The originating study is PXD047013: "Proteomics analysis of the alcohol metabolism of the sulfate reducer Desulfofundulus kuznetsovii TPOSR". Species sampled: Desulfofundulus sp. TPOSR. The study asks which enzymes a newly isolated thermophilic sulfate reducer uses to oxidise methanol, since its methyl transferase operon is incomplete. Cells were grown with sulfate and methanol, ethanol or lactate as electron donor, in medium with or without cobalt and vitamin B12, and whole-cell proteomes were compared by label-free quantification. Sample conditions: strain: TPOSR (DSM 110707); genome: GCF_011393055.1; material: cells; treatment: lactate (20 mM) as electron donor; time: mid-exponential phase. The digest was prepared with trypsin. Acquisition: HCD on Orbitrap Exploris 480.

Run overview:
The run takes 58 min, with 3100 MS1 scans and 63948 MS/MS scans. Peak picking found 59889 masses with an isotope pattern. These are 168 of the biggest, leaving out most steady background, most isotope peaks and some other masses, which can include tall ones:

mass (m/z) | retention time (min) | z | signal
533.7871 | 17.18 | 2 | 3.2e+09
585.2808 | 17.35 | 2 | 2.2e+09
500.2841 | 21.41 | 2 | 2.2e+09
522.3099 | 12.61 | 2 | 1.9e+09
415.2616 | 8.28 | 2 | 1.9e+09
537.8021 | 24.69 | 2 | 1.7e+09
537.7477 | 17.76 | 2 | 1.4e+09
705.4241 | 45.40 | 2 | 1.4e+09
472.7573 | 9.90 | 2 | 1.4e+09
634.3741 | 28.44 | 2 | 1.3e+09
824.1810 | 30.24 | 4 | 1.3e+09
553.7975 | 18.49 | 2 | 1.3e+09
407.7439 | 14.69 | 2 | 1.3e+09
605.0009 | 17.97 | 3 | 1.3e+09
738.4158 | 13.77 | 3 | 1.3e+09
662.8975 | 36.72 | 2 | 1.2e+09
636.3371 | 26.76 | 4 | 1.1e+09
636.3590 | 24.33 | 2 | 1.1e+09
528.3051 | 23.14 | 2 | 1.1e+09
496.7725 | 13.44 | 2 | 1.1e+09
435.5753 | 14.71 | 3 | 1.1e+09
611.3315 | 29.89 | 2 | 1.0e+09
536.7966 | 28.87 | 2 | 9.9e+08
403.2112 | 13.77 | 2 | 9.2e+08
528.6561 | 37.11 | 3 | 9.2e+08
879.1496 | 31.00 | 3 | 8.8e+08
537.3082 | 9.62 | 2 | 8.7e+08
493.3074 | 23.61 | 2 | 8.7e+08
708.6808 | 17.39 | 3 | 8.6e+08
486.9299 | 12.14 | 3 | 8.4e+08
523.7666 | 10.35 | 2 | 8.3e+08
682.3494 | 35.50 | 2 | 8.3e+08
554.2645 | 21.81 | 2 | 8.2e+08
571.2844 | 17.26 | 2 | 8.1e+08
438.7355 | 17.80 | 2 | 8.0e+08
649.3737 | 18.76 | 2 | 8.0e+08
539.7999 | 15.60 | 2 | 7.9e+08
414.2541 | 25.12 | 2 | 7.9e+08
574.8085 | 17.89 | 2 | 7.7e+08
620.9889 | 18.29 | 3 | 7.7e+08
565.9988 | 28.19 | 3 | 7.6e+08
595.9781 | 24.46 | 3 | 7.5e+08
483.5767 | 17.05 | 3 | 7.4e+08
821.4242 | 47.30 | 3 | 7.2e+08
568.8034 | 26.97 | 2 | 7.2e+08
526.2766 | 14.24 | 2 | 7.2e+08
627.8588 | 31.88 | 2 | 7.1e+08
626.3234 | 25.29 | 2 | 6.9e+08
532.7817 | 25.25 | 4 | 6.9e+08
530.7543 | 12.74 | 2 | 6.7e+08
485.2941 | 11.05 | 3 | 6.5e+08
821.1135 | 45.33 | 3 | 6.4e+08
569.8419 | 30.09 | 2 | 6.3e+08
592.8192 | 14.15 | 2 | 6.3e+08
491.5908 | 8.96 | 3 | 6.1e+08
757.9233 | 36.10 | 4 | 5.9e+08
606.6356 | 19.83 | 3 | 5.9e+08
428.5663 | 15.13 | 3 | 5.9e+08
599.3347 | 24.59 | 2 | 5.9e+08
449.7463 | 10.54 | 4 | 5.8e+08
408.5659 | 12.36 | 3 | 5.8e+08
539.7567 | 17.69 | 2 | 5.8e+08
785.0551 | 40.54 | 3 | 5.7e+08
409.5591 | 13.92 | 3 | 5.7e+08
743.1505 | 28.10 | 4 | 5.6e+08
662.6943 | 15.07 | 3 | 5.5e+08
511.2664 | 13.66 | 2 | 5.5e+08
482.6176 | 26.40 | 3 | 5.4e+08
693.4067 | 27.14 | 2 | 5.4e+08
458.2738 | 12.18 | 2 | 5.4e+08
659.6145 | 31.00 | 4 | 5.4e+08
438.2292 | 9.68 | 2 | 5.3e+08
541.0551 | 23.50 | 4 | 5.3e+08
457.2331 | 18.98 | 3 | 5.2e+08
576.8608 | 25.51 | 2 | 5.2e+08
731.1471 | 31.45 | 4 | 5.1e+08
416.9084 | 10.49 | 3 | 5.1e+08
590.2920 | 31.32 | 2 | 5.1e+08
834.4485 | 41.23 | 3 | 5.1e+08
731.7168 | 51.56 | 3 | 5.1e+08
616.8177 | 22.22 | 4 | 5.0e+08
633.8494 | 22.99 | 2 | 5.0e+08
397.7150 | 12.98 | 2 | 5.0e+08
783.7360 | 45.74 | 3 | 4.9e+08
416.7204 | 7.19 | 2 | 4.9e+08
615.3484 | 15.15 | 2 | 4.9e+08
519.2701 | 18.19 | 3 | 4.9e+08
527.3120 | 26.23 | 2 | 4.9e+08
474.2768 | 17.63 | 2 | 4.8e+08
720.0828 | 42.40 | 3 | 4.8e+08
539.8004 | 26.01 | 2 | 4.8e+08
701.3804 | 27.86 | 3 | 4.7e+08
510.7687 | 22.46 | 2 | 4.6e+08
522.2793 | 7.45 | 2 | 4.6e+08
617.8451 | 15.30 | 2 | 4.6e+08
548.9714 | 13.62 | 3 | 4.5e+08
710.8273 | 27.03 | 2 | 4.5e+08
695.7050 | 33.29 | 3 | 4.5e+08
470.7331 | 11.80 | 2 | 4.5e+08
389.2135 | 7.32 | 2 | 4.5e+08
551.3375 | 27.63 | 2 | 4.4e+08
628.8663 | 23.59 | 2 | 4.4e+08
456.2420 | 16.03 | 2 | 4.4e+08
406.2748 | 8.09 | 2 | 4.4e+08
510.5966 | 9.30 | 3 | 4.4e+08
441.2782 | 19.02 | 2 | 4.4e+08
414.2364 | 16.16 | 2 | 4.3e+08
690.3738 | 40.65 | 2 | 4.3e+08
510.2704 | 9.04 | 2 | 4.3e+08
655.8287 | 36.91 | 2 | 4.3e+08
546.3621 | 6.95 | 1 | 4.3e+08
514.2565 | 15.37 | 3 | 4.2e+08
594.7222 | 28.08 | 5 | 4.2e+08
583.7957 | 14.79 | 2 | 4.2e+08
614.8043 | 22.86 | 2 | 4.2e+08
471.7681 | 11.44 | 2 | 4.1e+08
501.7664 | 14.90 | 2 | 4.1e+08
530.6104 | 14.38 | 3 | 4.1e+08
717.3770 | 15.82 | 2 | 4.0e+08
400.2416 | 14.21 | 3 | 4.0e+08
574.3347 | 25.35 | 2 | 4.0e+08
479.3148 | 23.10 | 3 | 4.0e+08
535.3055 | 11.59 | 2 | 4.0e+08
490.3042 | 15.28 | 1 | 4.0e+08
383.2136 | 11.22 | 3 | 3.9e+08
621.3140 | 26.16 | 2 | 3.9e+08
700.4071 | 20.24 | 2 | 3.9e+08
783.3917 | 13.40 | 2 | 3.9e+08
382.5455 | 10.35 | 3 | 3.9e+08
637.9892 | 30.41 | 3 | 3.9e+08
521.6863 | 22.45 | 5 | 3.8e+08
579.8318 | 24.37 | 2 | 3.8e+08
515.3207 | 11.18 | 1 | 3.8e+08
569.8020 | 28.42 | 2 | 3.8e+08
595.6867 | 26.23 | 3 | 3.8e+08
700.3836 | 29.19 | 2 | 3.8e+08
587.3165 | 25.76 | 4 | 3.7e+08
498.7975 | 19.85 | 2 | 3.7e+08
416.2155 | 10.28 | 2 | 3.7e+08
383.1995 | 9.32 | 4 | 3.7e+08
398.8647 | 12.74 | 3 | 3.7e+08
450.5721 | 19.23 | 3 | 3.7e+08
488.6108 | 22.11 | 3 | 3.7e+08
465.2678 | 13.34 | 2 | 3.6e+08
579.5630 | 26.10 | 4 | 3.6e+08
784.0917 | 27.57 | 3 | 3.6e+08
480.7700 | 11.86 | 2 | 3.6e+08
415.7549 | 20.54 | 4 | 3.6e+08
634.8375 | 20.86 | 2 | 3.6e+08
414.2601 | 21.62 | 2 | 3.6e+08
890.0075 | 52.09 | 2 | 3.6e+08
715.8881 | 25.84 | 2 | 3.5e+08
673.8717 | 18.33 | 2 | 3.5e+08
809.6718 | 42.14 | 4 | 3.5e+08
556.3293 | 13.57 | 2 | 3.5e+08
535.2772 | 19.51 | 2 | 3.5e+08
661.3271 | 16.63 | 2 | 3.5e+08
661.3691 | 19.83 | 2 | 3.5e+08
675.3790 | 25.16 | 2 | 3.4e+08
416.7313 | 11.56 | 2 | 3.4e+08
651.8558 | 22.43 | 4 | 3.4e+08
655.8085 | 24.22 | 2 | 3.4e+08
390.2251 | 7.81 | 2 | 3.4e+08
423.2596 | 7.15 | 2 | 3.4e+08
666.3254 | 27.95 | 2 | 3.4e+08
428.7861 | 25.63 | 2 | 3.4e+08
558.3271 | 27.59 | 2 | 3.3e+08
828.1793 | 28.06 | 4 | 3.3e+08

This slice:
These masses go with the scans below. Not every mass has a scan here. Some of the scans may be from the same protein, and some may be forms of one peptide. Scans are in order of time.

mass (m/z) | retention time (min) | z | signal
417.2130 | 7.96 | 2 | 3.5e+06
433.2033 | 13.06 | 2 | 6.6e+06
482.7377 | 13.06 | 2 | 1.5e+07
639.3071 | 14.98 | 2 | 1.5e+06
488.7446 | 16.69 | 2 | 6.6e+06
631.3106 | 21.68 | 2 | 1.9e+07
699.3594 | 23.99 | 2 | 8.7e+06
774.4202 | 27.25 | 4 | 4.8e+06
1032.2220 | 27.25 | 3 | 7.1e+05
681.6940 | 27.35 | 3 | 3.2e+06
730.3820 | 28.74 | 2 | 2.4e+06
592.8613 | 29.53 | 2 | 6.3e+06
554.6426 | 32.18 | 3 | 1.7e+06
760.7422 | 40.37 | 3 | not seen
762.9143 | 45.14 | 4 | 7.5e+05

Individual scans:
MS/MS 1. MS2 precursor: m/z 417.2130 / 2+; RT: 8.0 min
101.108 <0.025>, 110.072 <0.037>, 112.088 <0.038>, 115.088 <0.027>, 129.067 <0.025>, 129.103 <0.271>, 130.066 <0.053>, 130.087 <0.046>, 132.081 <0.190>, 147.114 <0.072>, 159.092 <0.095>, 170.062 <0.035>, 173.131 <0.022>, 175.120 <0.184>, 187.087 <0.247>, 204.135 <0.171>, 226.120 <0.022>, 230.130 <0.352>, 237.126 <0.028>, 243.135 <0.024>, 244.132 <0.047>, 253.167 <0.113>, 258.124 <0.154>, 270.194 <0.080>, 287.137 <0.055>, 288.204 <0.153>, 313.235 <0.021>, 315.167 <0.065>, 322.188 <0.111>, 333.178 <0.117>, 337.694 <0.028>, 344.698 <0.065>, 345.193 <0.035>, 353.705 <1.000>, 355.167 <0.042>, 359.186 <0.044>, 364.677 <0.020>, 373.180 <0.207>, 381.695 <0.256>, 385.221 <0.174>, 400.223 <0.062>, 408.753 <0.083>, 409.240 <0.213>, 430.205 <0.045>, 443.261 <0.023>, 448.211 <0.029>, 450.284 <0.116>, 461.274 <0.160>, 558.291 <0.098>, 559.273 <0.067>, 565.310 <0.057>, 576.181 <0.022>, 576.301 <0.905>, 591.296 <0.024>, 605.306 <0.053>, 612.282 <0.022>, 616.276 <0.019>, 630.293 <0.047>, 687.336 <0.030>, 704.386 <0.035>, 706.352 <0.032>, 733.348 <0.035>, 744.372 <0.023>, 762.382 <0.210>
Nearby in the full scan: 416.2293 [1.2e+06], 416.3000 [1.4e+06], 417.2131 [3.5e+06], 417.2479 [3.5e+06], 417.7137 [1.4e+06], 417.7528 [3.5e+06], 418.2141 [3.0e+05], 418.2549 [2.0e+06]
Suggested sequence: AWDKEGK
Posterior probability: 99%
From: DNA binding domain-containing protein, excisionase family (SAMN02745219_01704, A0A1M6GEJ8, Desulfofundulus thermosubterraneus)
Labelled peaks: 576.301 = y5; 230.130 = a2; 129.103 = y1-H2O; 381.695 = y6 2+; 762.382 = y6; 373.180 = y6-NH3 2+; 204.135 = y2; 461.274 = y4; 258.124 = b2; 333.178 = y3; 558.291 = y5-H2O; 159.092 = Imm-W; 147.114 = y1; 559.273 = y5-NH3; 315.167 = y3-H2O; 630.293 = b5; 244.132 = int(DK); 130.087 = y1-NH3; 101.108 = Imm-K; 443.261 = y4-H2O; 744.372 = y6-H2O; 612.282 = b5-H2O

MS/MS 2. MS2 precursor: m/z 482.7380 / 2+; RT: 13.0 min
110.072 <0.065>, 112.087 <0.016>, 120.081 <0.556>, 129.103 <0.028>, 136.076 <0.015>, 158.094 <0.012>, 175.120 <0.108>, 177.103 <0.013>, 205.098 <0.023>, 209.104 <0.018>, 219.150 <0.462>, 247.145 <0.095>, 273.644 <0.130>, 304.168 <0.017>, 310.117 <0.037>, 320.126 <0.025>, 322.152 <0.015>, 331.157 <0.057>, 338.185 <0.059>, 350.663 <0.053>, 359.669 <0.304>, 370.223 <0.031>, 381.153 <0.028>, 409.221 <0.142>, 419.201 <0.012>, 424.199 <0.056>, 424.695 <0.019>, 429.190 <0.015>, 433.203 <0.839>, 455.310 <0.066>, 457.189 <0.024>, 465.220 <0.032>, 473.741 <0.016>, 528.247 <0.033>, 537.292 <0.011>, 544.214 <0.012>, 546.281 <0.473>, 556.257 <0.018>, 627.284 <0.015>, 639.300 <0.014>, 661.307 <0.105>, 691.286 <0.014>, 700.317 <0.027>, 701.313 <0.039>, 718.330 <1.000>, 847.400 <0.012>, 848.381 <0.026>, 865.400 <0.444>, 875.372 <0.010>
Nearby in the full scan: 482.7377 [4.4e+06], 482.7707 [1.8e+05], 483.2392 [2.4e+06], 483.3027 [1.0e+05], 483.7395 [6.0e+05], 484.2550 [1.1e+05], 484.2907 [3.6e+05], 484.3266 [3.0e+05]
Suggested sequence: VFGDHAYR
Posterior probability: 99%
From: 3-oxoacyl-[acyl-carrier-protein] synthase 2 (SAMN02745219_01232, A0A1M6EKQ5, Desulfofundulus thermosubterraneus)
Labelled peaks: 718.330 = y6; 433.203 = y7 2+; 120.081 = Imm-F; 546.281 = y4; 219.150 = a2; 865.400 = y7; 359.669 = y6 2+; 409.221 = y3; 273.644 = y4 2+; 175.120 = y1; 661.307 = y5; 247.145 = b2; 110.072 = Imm-H; 338.185 = y2; 331.157 = y5 2+; 424.199 = y7-H2O 2+; 350.663 = y6-H2O 2+; 310.117 = int(GDH); 381.153 = int(GDHA); 700.317 = y6-H2O; 848.381 = y7-NH3; 320.126 = int(FGD); 457.189 = int(FGDH); 205.098 = int(FG); 556.257 = b5; 209.104 = int(HA); 304.168 = b3; 112.087 = Imm-R-NH3; 322.152 = y5-H2O 2+; 136.076 = Imm-Y; 177.103 = int(FG-CO); 158.094 = y1-NH3

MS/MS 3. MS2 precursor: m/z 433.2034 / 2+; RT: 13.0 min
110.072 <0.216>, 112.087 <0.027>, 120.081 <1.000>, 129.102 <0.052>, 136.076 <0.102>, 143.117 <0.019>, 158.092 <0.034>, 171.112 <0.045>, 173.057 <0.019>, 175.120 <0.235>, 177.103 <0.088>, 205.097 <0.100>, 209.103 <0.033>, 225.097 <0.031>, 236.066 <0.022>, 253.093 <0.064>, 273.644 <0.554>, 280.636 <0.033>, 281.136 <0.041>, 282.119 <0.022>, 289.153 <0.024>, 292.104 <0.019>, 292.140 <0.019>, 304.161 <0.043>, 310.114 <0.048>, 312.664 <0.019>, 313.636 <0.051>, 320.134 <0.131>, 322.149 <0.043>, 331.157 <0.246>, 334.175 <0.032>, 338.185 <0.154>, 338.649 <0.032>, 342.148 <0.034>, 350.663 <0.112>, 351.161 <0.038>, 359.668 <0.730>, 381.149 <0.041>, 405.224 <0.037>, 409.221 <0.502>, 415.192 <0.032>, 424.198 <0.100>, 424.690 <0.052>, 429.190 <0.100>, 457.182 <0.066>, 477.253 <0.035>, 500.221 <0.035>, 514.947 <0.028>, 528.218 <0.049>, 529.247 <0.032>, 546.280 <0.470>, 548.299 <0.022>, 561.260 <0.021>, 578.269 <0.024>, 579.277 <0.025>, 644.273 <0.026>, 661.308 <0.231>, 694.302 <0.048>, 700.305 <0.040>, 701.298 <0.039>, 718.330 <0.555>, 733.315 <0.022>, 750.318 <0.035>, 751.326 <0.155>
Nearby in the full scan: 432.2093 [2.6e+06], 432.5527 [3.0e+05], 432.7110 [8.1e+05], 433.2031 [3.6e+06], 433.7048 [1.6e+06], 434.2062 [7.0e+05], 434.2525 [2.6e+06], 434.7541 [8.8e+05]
Relative to scan 2, this peptide measures about 99.07 Da lighter. The two peak together, so the shorter may have broken off the longer in the ion source. Recurring here: scan 2's y2, y3, y4, y4 2+, y5, y5 2+, y6 and y6 2+. Moved by the same mass: scan 2's b3 to 205.097 (b2 here), b5 to 457.182 (b4 here).
Suggested sequence: FGDHAYR
Posterior probability: 99%
From: 3-oxoacyl-[acyl-carrier-protein] synthase 2 (SAMN02745219_01232, A0A1M6EKQ5, Desulfofundulus thermosubterraneus)
Labelled peaks: 120.081 = Imm-F; 359.668 = y6 2+; 718.330 = y6; 273.644 = y4 2+; 409.221 = y3; 546.280 = y4; 331.157 = y5 2+; 175.120 = y1; 661.308 = y5; 110.072 = Imm-H; 338.185 = y2; 350.663 = y6-H2O 2+; 136.076 = Imm-Y; 205.097 = b2; 429.190 = a4; 424.198 = p-H2O 2+; 177.103 = a2; 457.182 = b4; 253.093 = int(DH); 424.690 = p-NH3 2+; 528.218 = b5; 310.114 = int(GDH); 322.149 = y5-H2O 2+; 701.298 = y6-NH3; 158.092 = y1-NH3; 209.103 = int(HA); 225.097 = int(DH-CO); 112.087 = Imm-R-NH3; 173.057 = int(GD)

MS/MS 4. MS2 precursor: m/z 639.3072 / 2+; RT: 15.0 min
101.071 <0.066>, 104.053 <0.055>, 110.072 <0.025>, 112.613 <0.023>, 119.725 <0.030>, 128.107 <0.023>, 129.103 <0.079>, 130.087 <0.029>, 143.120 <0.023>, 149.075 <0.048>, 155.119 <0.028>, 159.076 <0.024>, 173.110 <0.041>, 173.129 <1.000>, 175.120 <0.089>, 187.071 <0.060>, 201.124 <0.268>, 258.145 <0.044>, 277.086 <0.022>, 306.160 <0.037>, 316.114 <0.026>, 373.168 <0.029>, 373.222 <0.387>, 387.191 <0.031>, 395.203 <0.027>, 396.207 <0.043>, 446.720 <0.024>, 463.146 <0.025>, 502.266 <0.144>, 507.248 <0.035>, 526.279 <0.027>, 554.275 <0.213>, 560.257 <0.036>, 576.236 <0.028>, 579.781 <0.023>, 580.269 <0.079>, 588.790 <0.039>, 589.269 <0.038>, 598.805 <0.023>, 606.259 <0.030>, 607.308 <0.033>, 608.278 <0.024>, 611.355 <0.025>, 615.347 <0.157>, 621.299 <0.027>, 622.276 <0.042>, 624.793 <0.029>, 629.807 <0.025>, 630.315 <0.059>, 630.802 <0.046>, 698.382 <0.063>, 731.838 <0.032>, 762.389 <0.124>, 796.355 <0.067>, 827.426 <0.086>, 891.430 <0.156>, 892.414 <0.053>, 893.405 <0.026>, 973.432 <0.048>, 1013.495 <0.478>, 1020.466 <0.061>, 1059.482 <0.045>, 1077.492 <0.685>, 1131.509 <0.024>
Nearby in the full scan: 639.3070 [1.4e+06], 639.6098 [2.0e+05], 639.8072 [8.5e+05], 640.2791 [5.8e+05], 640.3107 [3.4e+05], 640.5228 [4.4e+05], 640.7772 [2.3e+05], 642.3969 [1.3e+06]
Suggested sequence: TVGEEM(+15.99)LEPTR
Posterior probability: 99%
From: Phosphoribosylformylglycinamidine cyclo-ligase (purM, A0A1M6IVA6, Desulfofundulus thermosubterraneus)
Labelled peaks: 173.129 = a2; 1077.492 = y9; 1013.495 = y9-CH4SO; 373.222 = y3; 201.124 = b2; 615.347 = y5; 891.430 = y7; 502.266 = y4; 762.389 = y6; 175.120 = y1; 827.426 = y7-CH4SO; 580.269 = y10-NH3 2+; 698.382 = y6-CH4SO; 1020.466 = y8; 187.071 = int(GE); 630.315 = p-H2O 2+; 104.053 = Imm-M; 630.802 = p-NH3 2+; 1059.482 = y9-H2O; 258.145 = b3; 588.790 = y10 2+; 607.308 = p-CH4SO 2+; 387.191 = b4; 316.114 = int(GEE); 159.076 = int(GE-CO); 579.781 = y10-H2O 2+; 277.086 = int(EM(+15.99))

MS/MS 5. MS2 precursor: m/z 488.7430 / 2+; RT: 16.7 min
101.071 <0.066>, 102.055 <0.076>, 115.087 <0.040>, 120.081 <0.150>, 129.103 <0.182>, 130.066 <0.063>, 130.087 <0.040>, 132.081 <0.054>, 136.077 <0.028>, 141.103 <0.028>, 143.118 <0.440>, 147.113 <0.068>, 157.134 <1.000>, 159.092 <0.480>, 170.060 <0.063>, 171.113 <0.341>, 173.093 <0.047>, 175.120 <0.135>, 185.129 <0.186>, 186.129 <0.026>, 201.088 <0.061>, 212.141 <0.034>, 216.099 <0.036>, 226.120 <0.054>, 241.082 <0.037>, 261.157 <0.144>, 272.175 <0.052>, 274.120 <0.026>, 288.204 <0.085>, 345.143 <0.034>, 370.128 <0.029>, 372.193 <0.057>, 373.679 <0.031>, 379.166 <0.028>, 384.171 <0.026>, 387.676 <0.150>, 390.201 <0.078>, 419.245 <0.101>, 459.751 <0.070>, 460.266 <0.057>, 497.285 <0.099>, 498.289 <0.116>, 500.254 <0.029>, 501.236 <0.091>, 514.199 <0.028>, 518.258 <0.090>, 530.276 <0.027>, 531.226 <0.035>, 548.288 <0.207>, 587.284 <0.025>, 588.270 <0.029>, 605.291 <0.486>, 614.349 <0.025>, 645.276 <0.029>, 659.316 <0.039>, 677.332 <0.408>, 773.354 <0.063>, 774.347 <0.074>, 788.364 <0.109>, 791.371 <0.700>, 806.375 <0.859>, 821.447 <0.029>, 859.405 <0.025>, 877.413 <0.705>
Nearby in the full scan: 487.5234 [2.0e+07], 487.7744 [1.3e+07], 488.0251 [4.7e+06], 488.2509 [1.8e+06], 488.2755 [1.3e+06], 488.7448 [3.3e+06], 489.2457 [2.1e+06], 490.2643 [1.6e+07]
Suggested sequence: VAEEEMLR
Posterior probability: 99%
From: Phosphoribosylformylglycinamidine cyclo-ligase (purM, A0A1M6IVA6, Desulfofundulus thermosubterraneus)
Labelled peaks: 806.375 = y6; 877.413 = y7; 143.118 = a2; 677.332 = y5; 171.113 = b2; 548.288 = y4; 175.120 = y1; 788.364 = y6-H2O; 419.245 = y3; 288.204 = y2; 102.055 = Imm-E; 659.316 = y5-H2O; 530.276 = y4-H2O; 859.405 = y7-H2O

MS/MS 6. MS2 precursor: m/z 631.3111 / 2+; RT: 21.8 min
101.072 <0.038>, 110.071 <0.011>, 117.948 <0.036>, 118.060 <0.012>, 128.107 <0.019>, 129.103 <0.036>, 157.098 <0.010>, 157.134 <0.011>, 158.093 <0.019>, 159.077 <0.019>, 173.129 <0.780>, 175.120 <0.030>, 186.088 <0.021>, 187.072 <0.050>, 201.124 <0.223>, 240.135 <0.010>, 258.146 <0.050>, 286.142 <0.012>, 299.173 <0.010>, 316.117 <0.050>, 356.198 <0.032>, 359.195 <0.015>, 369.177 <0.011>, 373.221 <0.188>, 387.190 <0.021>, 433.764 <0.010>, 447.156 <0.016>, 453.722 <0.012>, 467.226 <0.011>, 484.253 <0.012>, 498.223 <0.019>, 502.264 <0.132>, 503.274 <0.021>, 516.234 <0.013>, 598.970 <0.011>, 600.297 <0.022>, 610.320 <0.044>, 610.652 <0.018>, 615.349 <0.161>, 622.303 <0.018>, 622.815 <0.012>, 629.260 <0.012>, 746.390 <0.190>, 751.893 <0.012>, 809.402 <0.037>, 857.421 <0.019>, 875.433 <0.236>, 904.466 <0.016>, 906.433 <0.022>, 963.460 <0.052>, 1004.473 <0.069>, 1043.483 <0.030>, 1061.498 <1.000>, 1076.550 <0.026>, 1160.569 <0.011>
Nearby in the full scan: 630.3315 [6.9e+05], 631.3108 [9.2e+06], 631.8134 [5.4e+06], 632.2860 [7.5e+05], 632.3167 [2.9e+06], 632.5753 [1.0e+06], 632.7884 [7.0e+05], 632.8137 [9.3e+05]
Against scan 4, this peptide measures about 15.99 Da lighter. Recurring here: scan 4's b2, b3, b4, y1, y3, y4 and y5. Shifted by that mass: scan 4's y6 to 746.390, y7 to 875.433, y8 to 1004.473, y9 to 1061.498.
Suggested sequence: TVGEEMLEPTR
Posterior probability: 99%
From: Phosphoribosylformylglycinamidine cyclo-ligase (purM, A0A1M6IVA6, Desulfofundulus thermosubterraneus)
Labelled peaks: 1061.498 = y9; 173.129 = a2; 875.433 = y7; 201.124 = b2; 746.390 = y6; 373.221 = y3; 615.349 = y5; 502.264 = y4; 1004.473 = y8; 258.146 = b3; 187.072 = int(GE); 316.117 = int(GEE); 129.103 = int(VG-CO); 356.198 = y3-NH3; 175.120 = y1; 1043.483 = y9-H2O; 387.190 = b4; 159.077 = int(GE-CO); 498.223 = b5-H2O; 857.421 = y7-H2O; 158.093 = y1-NH3; 622.303 = p-H2O 2+; 447.156 = int(GEEM); 359.195 = a4; 516.234 = b5; 484.253 = y4-H2O; 286.142 = int(VGE); 629.260 = b6-H2O; 1160.569 = y10; 369.177 = b4-H2O; 299.173 = y5-H2O 2+; 240.135 = b3-H2O; 157.098 = int(VG)

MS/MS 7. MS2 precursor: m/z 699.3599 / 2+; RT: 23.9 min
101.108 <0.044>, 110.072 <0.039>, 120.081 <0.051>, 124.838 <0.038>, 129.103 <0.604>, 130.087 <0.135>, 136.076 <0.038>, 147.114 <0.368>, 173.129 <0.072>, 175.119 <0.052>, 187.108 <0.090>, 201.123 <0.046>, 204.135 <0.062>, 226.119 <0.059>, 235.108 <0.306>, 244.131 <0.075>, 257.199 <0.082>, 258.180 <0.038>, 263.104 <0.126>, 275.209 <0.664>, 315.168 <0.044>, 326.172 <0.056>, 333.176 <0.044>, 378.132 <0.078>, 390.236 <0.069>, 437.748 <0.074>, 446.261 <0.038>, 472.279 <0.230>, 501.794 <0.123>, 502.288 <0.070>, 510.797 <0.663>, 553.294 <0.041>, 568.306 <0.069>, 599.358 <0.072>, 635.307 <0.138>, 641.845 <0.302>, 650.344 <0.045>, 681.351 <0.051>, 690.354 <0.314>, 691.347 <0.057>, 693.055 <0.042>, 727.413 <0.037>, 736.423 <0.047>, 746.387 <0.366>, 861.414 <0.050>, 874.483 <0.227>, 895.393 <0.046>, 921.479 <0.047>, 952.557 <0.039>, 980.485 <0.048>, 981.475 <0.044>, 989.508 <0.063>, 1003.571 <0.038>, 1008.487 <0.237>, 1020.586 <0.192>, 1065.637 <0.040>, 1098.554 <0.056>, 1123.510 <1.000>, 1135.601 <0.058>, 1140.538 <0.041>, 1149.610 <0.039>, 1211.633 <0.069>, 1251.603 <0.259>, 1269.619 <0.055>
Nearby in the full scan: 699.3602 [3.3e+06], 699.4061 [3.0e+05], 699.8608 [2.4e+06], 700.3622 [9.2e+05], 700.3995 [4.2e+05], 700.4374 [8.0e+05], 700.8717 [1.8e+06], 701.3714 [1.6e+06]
Suggested sequence: DFDPTRYIDKK
Posterior probability: 99%
From: 3-oxoacyl-[acyl-carrier-protein] synthase 2 (SAMN02745219_01232, A0A1M6EKQ5, Desulfofundulus thermosubterraneus)
Labelled peaks: 1123.510 = b9; 275.209 = y2; 510.797 = y8 2+; 129.103 = y1-H2O; 147.114 = y1; 746.387 = int(PTRYID); 690.354 = p-H2O 2+; 235.108 = a2; 641.845 = y10 2+; 1251.603 = b10; 1008.487 = b8; 1020.586 = y8; 130.087 = y1-NH3; 263.104 = b2; 501.794 = y8-H2O 2+; 257.199 = y2-H2O; 378.132 = b3; 244.131 = int(DK); 502.288 = y8-NH3 2+; 568.306 = y9 2+; 390.236 = y3; 120.081 = Imm-F; 980.485 = a8; 895.393 = b7; 101.108 = Imm-K; 258.180 = y2-NH3; 136.076 = Imm-Y; 1003.571 = y8-NH3

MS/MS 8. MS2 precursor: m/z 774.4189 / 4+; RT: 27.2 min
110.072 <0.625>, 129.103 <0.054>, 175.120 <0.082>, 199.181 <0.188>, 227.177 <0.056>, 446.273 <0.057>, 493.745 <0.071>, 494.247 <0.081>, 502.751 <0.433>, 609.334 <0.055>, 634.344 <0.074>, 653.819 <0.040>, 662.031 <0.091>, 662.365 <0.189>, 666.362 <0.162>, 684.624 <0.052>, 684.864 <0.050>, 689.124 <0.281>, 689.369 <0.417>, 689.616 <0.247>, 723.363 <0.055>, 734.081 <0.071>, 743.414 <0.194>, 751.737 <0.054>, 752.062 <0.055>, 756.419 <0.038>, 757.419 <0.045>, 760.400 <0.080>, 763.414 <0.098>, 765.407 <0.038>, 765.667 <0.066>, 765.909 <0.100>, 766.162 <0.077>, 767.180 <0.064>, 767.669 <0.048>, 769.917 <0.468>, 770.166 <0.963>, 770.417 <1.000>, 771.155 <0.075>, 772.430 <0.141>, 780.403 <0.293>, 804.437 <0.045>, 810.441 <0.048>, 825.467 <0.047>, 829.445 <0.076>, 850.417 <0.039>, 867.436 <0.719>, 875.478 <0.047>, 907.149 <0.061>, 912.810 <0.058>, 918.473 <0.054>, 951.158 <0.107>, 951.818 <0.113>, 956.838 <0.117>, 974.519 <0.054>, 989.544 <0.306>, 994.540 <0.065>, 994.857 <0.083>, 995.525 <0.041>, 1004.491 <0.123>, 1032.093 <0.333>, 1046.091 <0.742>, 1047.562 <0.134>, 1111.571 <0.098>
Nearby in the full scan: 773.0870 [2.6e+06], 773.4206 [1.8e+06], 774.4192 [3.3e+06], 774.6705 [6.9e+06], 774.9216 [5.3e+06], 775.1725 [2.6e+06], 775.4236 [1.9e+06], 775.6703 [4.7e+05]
Suggested sequence: IIDGSSIRPGDRLVGLPSSGLHSNGYSLAR
Posterior probability: 99%
From: Phosphoribosylformylglycinamidine cyclo-ligase (purM, A0A1M6IVA6, Desulfofundulus thermosubterraneus)
Labelled peaks: 770.417 = p-NH3 4+ iso1; 770.166 = p-NH3 4+; 1046.091 = b21 2+; 867.436 = y8; 110.072 = Imm-H; 769.917 = p-H2O 4+; 502.751 = y9 2+; 689.369 = y27 4+ iso1; 989.544 = b20 2+; 780.403 = y7; 689.124 = y27 4+; 689.616 = y27 4+ iso2; 743.414 = b22 3+; 662.365 = y19 3+ iso1; 199.181 = a2; 666.362 = y6; 772.430 = b23 3+; 1004.491 = y9; 956.838 = y28 3+; 1111.571 = b11; 662.031 = y19 3+; 175.120 = y1; 494.247 = y9-H2O 2+ iso1; 829.445 = b25 3+; 634.344 = b12 2+; 493.745 = y9-H2O 2+; 994.540 = y29 3+; 912.810 = b27 3+; 446.273 = y4; 227.177 = b2; 723.363 = y14 2+; 609.334 = y5; 751.737 = y22 3+; 810.441 = b24 3+; 825.467 = b16 2+; 850.417 = y8-NH3

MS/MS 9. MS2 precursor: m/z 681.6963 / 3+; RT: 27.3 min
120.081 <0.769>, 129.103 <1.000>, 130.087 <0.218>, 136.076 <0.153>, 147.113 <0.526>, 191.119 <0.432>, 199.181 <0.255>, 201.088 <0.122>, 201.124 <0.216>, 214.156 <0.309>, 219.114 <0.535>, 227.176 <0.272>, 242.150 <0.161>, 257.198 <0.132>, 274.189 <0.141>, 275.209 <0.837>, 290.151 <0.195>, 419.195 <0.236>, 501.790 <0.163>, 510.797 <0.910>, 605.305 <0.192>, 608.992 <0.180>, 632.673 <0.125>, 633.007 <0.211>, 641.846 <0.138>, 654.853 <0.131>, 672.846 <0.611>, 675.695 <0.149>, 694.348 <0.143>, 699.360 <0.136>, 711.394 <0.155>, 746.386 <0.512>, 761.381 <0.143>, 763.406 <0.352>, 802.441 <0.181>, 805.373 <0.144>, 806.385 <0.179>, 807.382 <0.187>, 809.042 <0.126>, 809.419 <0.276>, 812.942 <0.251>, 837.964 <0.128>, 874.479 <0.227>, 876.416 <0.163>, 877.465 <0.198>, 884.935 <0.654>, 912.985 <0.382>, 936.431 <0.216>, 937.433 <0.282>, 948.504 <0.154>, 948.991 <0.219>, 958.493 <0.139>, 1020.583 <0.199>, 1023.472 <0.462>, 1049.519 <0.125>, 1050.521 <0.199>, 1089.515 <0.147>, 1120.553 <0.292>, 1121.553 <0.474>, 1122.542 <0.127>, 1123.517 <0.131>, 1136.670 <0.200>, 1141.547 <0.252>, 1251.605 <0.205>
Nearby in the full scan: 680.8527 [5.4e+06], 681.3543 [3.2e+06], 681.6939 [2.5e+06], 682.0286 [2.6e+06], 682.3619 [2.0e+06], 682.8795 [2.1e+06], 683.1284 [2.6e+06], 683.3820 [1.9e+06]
Relative to scan 7, this peptide measures about 645.36 Da heavier. Shared peaks include that scan's y1, y2, y8, y8 2+ and y10 2+. Shifted by that mass: that scan's b3 to 1023.472 (b9 here).
Suggested sequence: FAAEVKDFDPTRYIDKK
Posterior probability: 99%
From: 3-oxoacyl-[acyl-carrier-protein] synthase 2 (SAMN02745219_01232, A0A1M6EKQ5, Desulfofundulus thermosubterraneus)
Labelled peaks: 129.103 = y1-H2O; 510.797 = y8 2+; 275.209 = y2; 120.081 = Imm-F; 884.935 = b15 2+; 219.114 = b2; 147.113 = y1; 746.386 = int(PTRYID); 1023.472 = b9; 191.119 = a2; 912.985 = y15 2+; 763.406 = y12 2+; 812.942 = y13 2+; 419.195 = b4; 948.991 = b16 2+; 130.087 = y1-NH3; 633.007 = y16 3+ iso1; 1020.583 = y8; 877.465 = y14 2+; 290.151 = b3; 608.992 = y15 3+; 876.416 = b15-NH3 2+; 501.790 = y8-H2O 2+; 948.504 = y16 2+; 136.076 = Imm-Y; 675.695 = p-H2O 3+; 761.381 = b7; 641.846 = y10 2+; 699.360 = y11 2+; 257.198 = y2-H2O; 632.673 = y16 3+; 201.088 = int(AE)

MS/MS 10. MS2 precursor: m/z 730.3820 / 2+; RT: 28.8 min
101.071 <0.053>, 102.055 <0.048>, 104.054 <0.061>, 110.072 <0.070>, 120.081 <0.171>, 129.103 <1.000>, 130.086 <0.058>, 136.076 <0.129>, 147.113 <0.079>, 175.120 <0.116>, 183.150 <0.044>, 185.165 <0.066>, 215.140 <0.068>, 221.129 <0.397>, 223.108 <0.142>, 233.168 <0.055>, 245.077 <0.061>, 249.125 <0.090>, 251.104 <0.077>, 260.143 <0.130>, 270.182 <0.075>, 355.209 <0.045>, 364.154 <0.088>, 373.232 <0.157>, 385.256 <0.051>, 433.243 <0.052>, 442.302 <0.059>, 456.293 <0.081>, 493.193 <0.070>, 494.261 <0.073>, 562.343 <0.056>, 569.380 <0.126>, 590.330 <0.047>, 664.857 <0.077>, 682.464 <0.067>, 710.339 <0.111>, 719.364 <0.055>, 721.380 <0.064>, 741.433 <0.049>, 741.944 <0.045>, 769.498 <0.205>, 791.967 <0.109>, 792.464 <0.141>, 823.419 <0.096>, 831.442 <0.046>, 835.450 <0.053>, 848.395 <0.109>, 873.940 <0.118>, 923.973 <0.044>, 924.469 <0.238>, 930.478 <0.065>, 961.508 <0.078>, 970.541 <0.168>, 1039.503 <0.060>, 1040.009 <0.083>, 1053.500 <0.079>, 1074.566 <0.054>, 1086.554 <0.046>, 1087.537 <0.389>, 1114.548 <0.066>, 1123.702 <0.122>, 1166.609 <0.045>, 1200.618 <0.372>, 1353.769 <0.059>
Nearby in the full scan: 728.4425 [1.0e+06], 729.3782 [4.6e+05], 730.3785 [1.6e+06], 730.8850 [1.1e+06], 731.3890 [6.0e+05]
Suggested sequence: MKLYTISEFAEK
Posterior probability: 99%
From: DNA binding domain-containing protein, excisionase family (SAMN02745219_01704, A0A1M6GEJ8, Desulfofundulus thermosubterraneus)
Labelled peaks: 129.103 = y1-H2O; 1087.537 = y9; 1200.618 = y10; 924.469 = y8; 120.081 = Imm-F; 373.232 = b3; 260.143 = b2; 136.076 = Imm-Y; 710.339 = y6; 823.419 = y7; 364.154 = int(SEF); 147.113 = y1; 664.857 = y11 2+; 494.261 = y4; 721.380 = p-H2O 2+; 104.054 = Imm-M; 130.086 = y1-NH3; 102.055 = Imm-E

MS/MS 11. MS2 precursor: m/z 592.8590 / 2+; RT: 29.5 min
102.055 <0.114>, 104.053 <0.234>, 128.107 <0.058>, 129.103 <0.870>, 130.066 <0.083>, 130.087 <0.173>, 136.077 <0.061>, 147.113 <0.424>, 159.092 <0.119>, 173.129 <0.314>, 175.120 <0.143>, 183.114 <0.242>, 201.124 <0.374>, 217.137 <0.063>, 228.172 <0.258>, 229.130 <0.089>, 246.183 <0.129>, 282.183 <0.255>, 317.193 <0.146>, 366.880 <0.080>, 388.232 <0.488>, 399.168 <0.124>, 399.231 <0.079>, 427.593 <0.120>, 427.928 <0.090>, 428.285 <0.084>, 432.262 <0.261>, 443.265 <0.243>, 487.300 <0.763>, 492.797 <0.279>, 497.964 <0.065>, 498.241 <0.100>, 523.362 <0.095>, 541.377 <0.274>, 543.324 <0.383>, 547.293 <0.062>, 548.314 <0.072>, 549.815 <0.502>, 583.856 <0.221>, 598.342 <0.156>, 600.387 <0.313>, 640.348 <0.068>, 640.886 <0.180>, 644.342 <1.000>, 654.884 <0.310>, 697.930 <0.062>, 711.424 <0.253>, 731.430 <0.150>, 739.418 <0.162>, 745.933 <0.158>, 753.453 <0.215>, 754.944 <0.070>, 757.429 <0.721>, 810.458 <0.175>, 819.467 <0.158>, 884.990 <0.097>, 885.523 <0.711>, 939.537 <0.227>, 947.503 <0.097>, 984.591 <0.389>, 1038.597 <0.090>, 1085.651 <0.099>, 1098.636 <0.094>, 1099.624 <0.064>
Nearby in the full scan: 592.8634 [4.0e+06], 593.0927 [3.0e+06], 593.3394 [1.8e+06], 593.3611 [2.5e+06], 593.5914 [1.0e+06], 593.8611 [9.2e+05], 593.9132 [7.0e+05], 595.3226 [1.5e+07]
Suggested sequence: unidentified
Part of the spectrum fits: KVNIVVHGHNPLLSEMIVAAAR, 4+, precursor 592.84. Ions: 175.120 = y1; 228.172 = b2; 317.193 = y3; 388.232 = y4; 487.300 = y5; 600.387 = y6; 947.503 = y9

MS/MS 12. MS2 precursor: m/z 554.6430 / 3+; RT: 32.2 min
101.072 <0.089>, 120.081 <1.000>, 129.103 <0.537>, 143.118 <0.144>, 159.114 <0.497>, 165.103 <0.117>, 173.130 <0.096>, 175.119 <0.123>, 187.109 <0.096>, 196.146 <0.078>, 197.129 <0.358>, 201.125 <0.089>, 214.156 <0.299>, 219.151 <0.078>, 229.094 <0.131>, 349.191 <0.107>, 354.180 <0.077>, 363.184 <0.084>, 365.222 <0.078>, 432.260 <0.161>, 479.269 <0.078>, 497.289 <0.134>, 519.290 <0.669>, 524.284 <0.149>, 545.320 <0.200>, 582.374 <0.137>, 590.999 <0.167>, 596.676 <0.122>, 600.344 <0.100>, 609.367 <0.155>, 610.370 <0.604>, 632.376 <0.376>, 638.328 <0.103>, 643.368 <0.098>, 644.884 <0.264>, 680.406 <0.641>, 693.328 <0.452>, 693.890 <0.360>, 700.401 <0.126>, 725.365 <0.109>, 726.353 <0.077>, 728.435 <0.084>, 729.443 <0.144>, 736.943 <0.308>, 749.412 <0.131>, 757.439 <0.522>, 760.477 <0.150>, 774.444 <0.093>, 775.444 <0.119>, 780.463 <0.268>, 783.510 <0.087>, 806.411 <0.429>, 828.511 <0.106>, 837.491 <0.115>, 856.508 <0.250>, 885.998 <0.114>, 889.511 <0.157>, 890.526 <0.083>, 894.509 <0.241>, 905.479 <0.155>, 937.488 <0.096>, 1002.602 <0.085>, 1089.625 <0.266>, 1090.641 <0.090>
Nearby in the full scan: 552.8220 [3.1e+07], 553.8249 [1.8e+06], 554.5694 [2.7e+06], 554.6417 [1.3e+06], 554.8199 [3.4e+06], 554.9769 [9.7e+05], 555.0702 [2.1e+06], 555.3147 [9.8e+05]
Suggested sequence: RVGPSLFVLSQEMAK
Posterior probability: 90%
From: DNA polymerase III subunit delta (SAMN02745219_00094, A0A1M6AC07, Desulfofundulus thermosubterraneus)
Labelled peaks: 120.081 = Imm-F; 610.370 = b6; 129.103 = y1-H2O; 757.439 = b7; 693.328 = y6; 806.411 = y7; 856.508 = b8; 905.479 = y8; 729.443 = a7; 582.374 = a6; 497.289 = b5; 349.191 = y3; 828.511 = a8; 201.125 = y2-NH3; 101.072 = Imm-Q

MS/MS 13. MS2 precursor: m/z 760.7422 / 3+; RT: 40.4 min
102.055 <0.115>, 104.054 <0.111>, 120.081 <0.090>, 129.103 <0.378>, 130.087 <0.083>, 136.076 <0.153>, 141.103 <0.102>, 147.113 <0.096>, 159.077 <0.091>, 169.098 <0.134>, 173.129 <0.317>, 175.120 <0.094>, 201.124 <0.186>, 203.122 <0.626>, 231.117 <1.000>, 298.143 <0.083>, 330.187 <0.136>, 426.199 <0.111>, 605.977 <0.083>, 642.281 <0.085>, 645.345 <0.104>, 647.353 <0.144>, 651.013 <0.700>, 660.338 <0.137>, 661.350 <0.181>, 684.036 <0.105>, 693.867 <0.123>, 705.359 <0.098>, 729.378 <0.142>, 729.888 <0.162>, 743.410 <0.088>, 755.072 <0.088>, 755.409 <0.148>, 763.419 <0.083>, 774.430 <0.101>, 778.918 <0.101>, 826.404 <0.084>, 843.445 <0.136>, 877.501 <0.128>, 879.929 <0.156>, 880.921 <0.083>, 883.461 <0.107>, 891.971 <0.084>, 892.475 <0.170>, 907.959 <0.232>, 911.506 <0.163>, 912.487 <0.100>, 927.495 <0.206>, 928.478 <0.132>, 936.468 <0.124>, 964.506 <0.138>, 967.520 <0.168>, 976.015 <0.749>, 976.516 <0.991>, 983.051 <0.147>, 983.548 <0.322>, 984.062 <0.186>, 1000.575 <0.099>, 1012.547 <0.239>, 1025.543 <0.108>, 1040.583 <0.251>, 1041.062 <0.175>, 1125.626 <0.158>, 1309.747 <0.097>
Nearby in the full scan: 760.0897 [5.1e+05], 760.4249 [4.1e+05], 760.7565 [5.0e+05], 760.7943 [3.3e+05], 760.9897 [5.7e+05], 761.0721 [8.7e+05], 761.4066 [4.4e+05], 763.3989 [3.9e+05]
Suggested sequence: MVVPAEQTDALLTHLSQLGEK
Posterior probability: 99%
From: Phosphoribosylformylglycinamidine cyclo-ligase (purM, A0A1M6IVA6, Desulfofundulus thermosubterraneus)
Labelled peaks: 231.117 = b2; 976.516 = y18 2+ iso1; 976.015 = y18 2+; 651.013 = y18 3+; 203.122 = a2; 129.103 = y1-H2O; 1012.547 = y9; 927.495 = y17 2+; 661.350 = y6; 892.475 = y16 2+ iso1; 911.506 = y8; 1125.626 = y10; 755.409 = p-NH3 3+ iso1; 330.187 = b3; 102.055 = Imm-E; 426.199 = int(PAEQ); 104.054 = Imm-M; 1025.543 = y19 2+; 883.461 = y16-NH3 2+; 684.036 = y19 3+; 774.430 = y7; 1309.747 = y12; 147.113 = y1; 755.072 = p-NH3 3+; 642.281 = int(PAEQTD); 891.971 = y16 2+; 130.087 = y1-NH3; 763.419 = y14 2+; 298.143 = int(PAE)

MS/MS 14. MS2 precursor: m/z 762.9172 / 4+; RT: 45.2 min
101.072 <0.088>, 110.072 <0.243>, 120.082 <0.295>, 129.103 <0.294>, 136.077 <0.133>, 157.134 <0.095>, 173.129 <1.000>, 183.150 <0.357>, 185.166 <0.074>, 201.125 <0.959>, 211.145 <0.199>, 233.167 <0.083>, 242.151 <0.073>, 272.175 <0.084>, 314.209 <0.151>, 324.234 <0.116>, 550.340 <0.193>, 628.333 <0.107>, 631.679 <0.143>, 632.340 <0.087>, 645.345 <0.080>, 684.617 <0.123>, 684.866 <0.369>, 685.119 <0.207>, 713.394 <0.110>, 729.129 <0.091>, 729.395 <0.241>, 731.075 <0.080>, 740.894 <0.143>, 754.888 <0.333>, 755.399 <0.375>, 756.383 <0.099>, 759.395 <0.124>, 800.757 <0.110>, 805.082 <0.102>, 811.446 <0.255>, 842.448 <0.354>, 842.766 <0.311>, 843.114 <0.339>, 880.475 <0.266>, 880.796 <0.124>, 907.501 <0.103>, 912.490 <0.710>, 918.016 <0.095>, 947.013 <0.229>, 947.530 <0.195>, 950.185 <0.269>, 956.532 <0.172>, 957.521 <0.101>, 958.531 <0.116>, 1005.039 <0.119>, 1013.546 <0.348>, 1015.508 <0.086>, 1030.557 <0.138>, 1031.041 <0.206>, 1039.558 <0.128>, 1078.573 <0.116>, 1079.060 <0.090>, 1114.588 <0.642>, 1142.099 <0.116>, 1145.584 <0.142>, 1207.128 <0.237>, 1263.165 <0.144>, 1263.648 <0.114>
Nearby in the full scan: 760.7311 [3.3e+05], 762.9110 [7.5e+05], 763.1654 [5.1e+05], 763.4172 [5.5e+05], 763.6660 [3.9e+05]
Suggested sequence: TVLPLLEQFDIRGMAHITGGGLTENIPR
Posterior probability: 90%
From: Phosphoribosylformylglycinamidine cyclo-ligase (purM, A0A1M6IVA6, Desulfofundulus thermosubterraneus)
Labelled peaks: 173.129 = a2; 201.125 = b2; 912.490 = y25 3+; 1114.588 = y11; 684.866 = y25 4+ iso1; 183.150 = int(LP-CO); 842.448 = y23 3+; 1013.546 = y10; 120.082 = Imm-F; 950.185 = y26 3+; 110.072 = Imm-H; 729.395 = y6; 947.013 = y18 2+; 685.119 = y25 4+ iso2; 211.145 = int(LP); 956.532 = y9; 314.209 = b3; 1263.165 = y23 2+; 631.679 = y18 3+; 684.617 = y25 4+; 1142.099 = y21 2+; 628.333 = y5; 101.072 = Imm-Q; 272.175 = y2

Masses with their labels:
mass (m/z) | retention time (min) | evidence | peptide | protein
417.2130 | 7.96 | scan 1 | AWDKEGK | DNA binding domain-containing protein, excisionase family (A0A1M6GEJ8)
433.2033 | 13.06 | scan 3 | FGDHAYR | 3-oxoacyl-[acyl-carrier-protein] synthase 2 (A0A1M6EKQ5)
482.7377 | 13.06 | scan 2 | VFGDHAYR | 3-oxoacyl-[acyl-carrier-protein] synthase 2 (A0A1M6EKQ5)
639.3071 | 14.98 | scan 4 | TVGEEM(+15.99)LEPTR | purM
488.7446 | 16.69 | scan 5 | VAEEEMLR | purM
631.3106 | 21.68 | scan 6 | TVGEEMLEPTR | purM
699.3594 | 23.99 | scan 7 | DFDPTRYIDKK | 3-oxoacyl-[acyl-carrier-protein] synthase 2 (A0A1M6EKQ5)
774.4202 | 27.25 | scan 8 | IIDGSSIRPGDRLVGLPSSGLHSNGYSLAR | purM
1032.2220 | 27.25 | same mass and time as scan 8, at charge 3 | IIDGSSIRPGDRLVGLPSSGLHSNGYSLAR | purM
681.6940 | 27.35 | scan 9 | FAAEVKDFDPTRYIDKK | 3-oxoacyl-[acyl-carrier-protein] synthase 2 (A0A1M6EKQ5)
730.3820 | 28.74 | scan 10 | MKLYTISEFAEK | DNA binding domain-containing protein, excisionase family (A0A1M6GEJ8)
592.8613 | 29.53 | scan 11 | unassigned | -
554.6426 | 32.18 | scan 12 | RVGPSLFVLSQEMAK | DNA polymerase III subunit delta (A0A1M6AC07)
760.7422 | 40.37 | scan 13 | MVVPAEQTDALLTHLSQLGEK | purM
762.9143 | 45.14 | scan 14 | TVLPLLEQFDIRGMAHITGGGLTENIPR | purM

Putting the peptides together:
- Scans 1 and 10: 2 peptides of DNA binding domain-containing protein, excisionase family (SAMN02745219_01704, A0A1M6GEJ8, Desulfofundulus thermosubterraneus). These scans cover residues 1-12 and 22-28 of its 218 residues.
- Scans 2, 3, 7 and 9: 4 peptides of 3-oxoacyl-[acyl-carrier-protein] synthase 2 (SAMN02745219_01232, A0A1M6EKQ5, Desulfofundulus thermosubterraneus). These scans cover residues 49-65 and 321-328 of its 411 residues.
- Scans 4, 5, 6, 8, 13 and 14: 5 peptides of Phosphoribosylformylglycinamidine cyclo-ligase (purM, A0A1M6IVA6, Desulfofundulus thermosubterraneus). These scans cover residues 172-201, 222-232, 237-264, 294-301 and 311-331 of its 348 residues.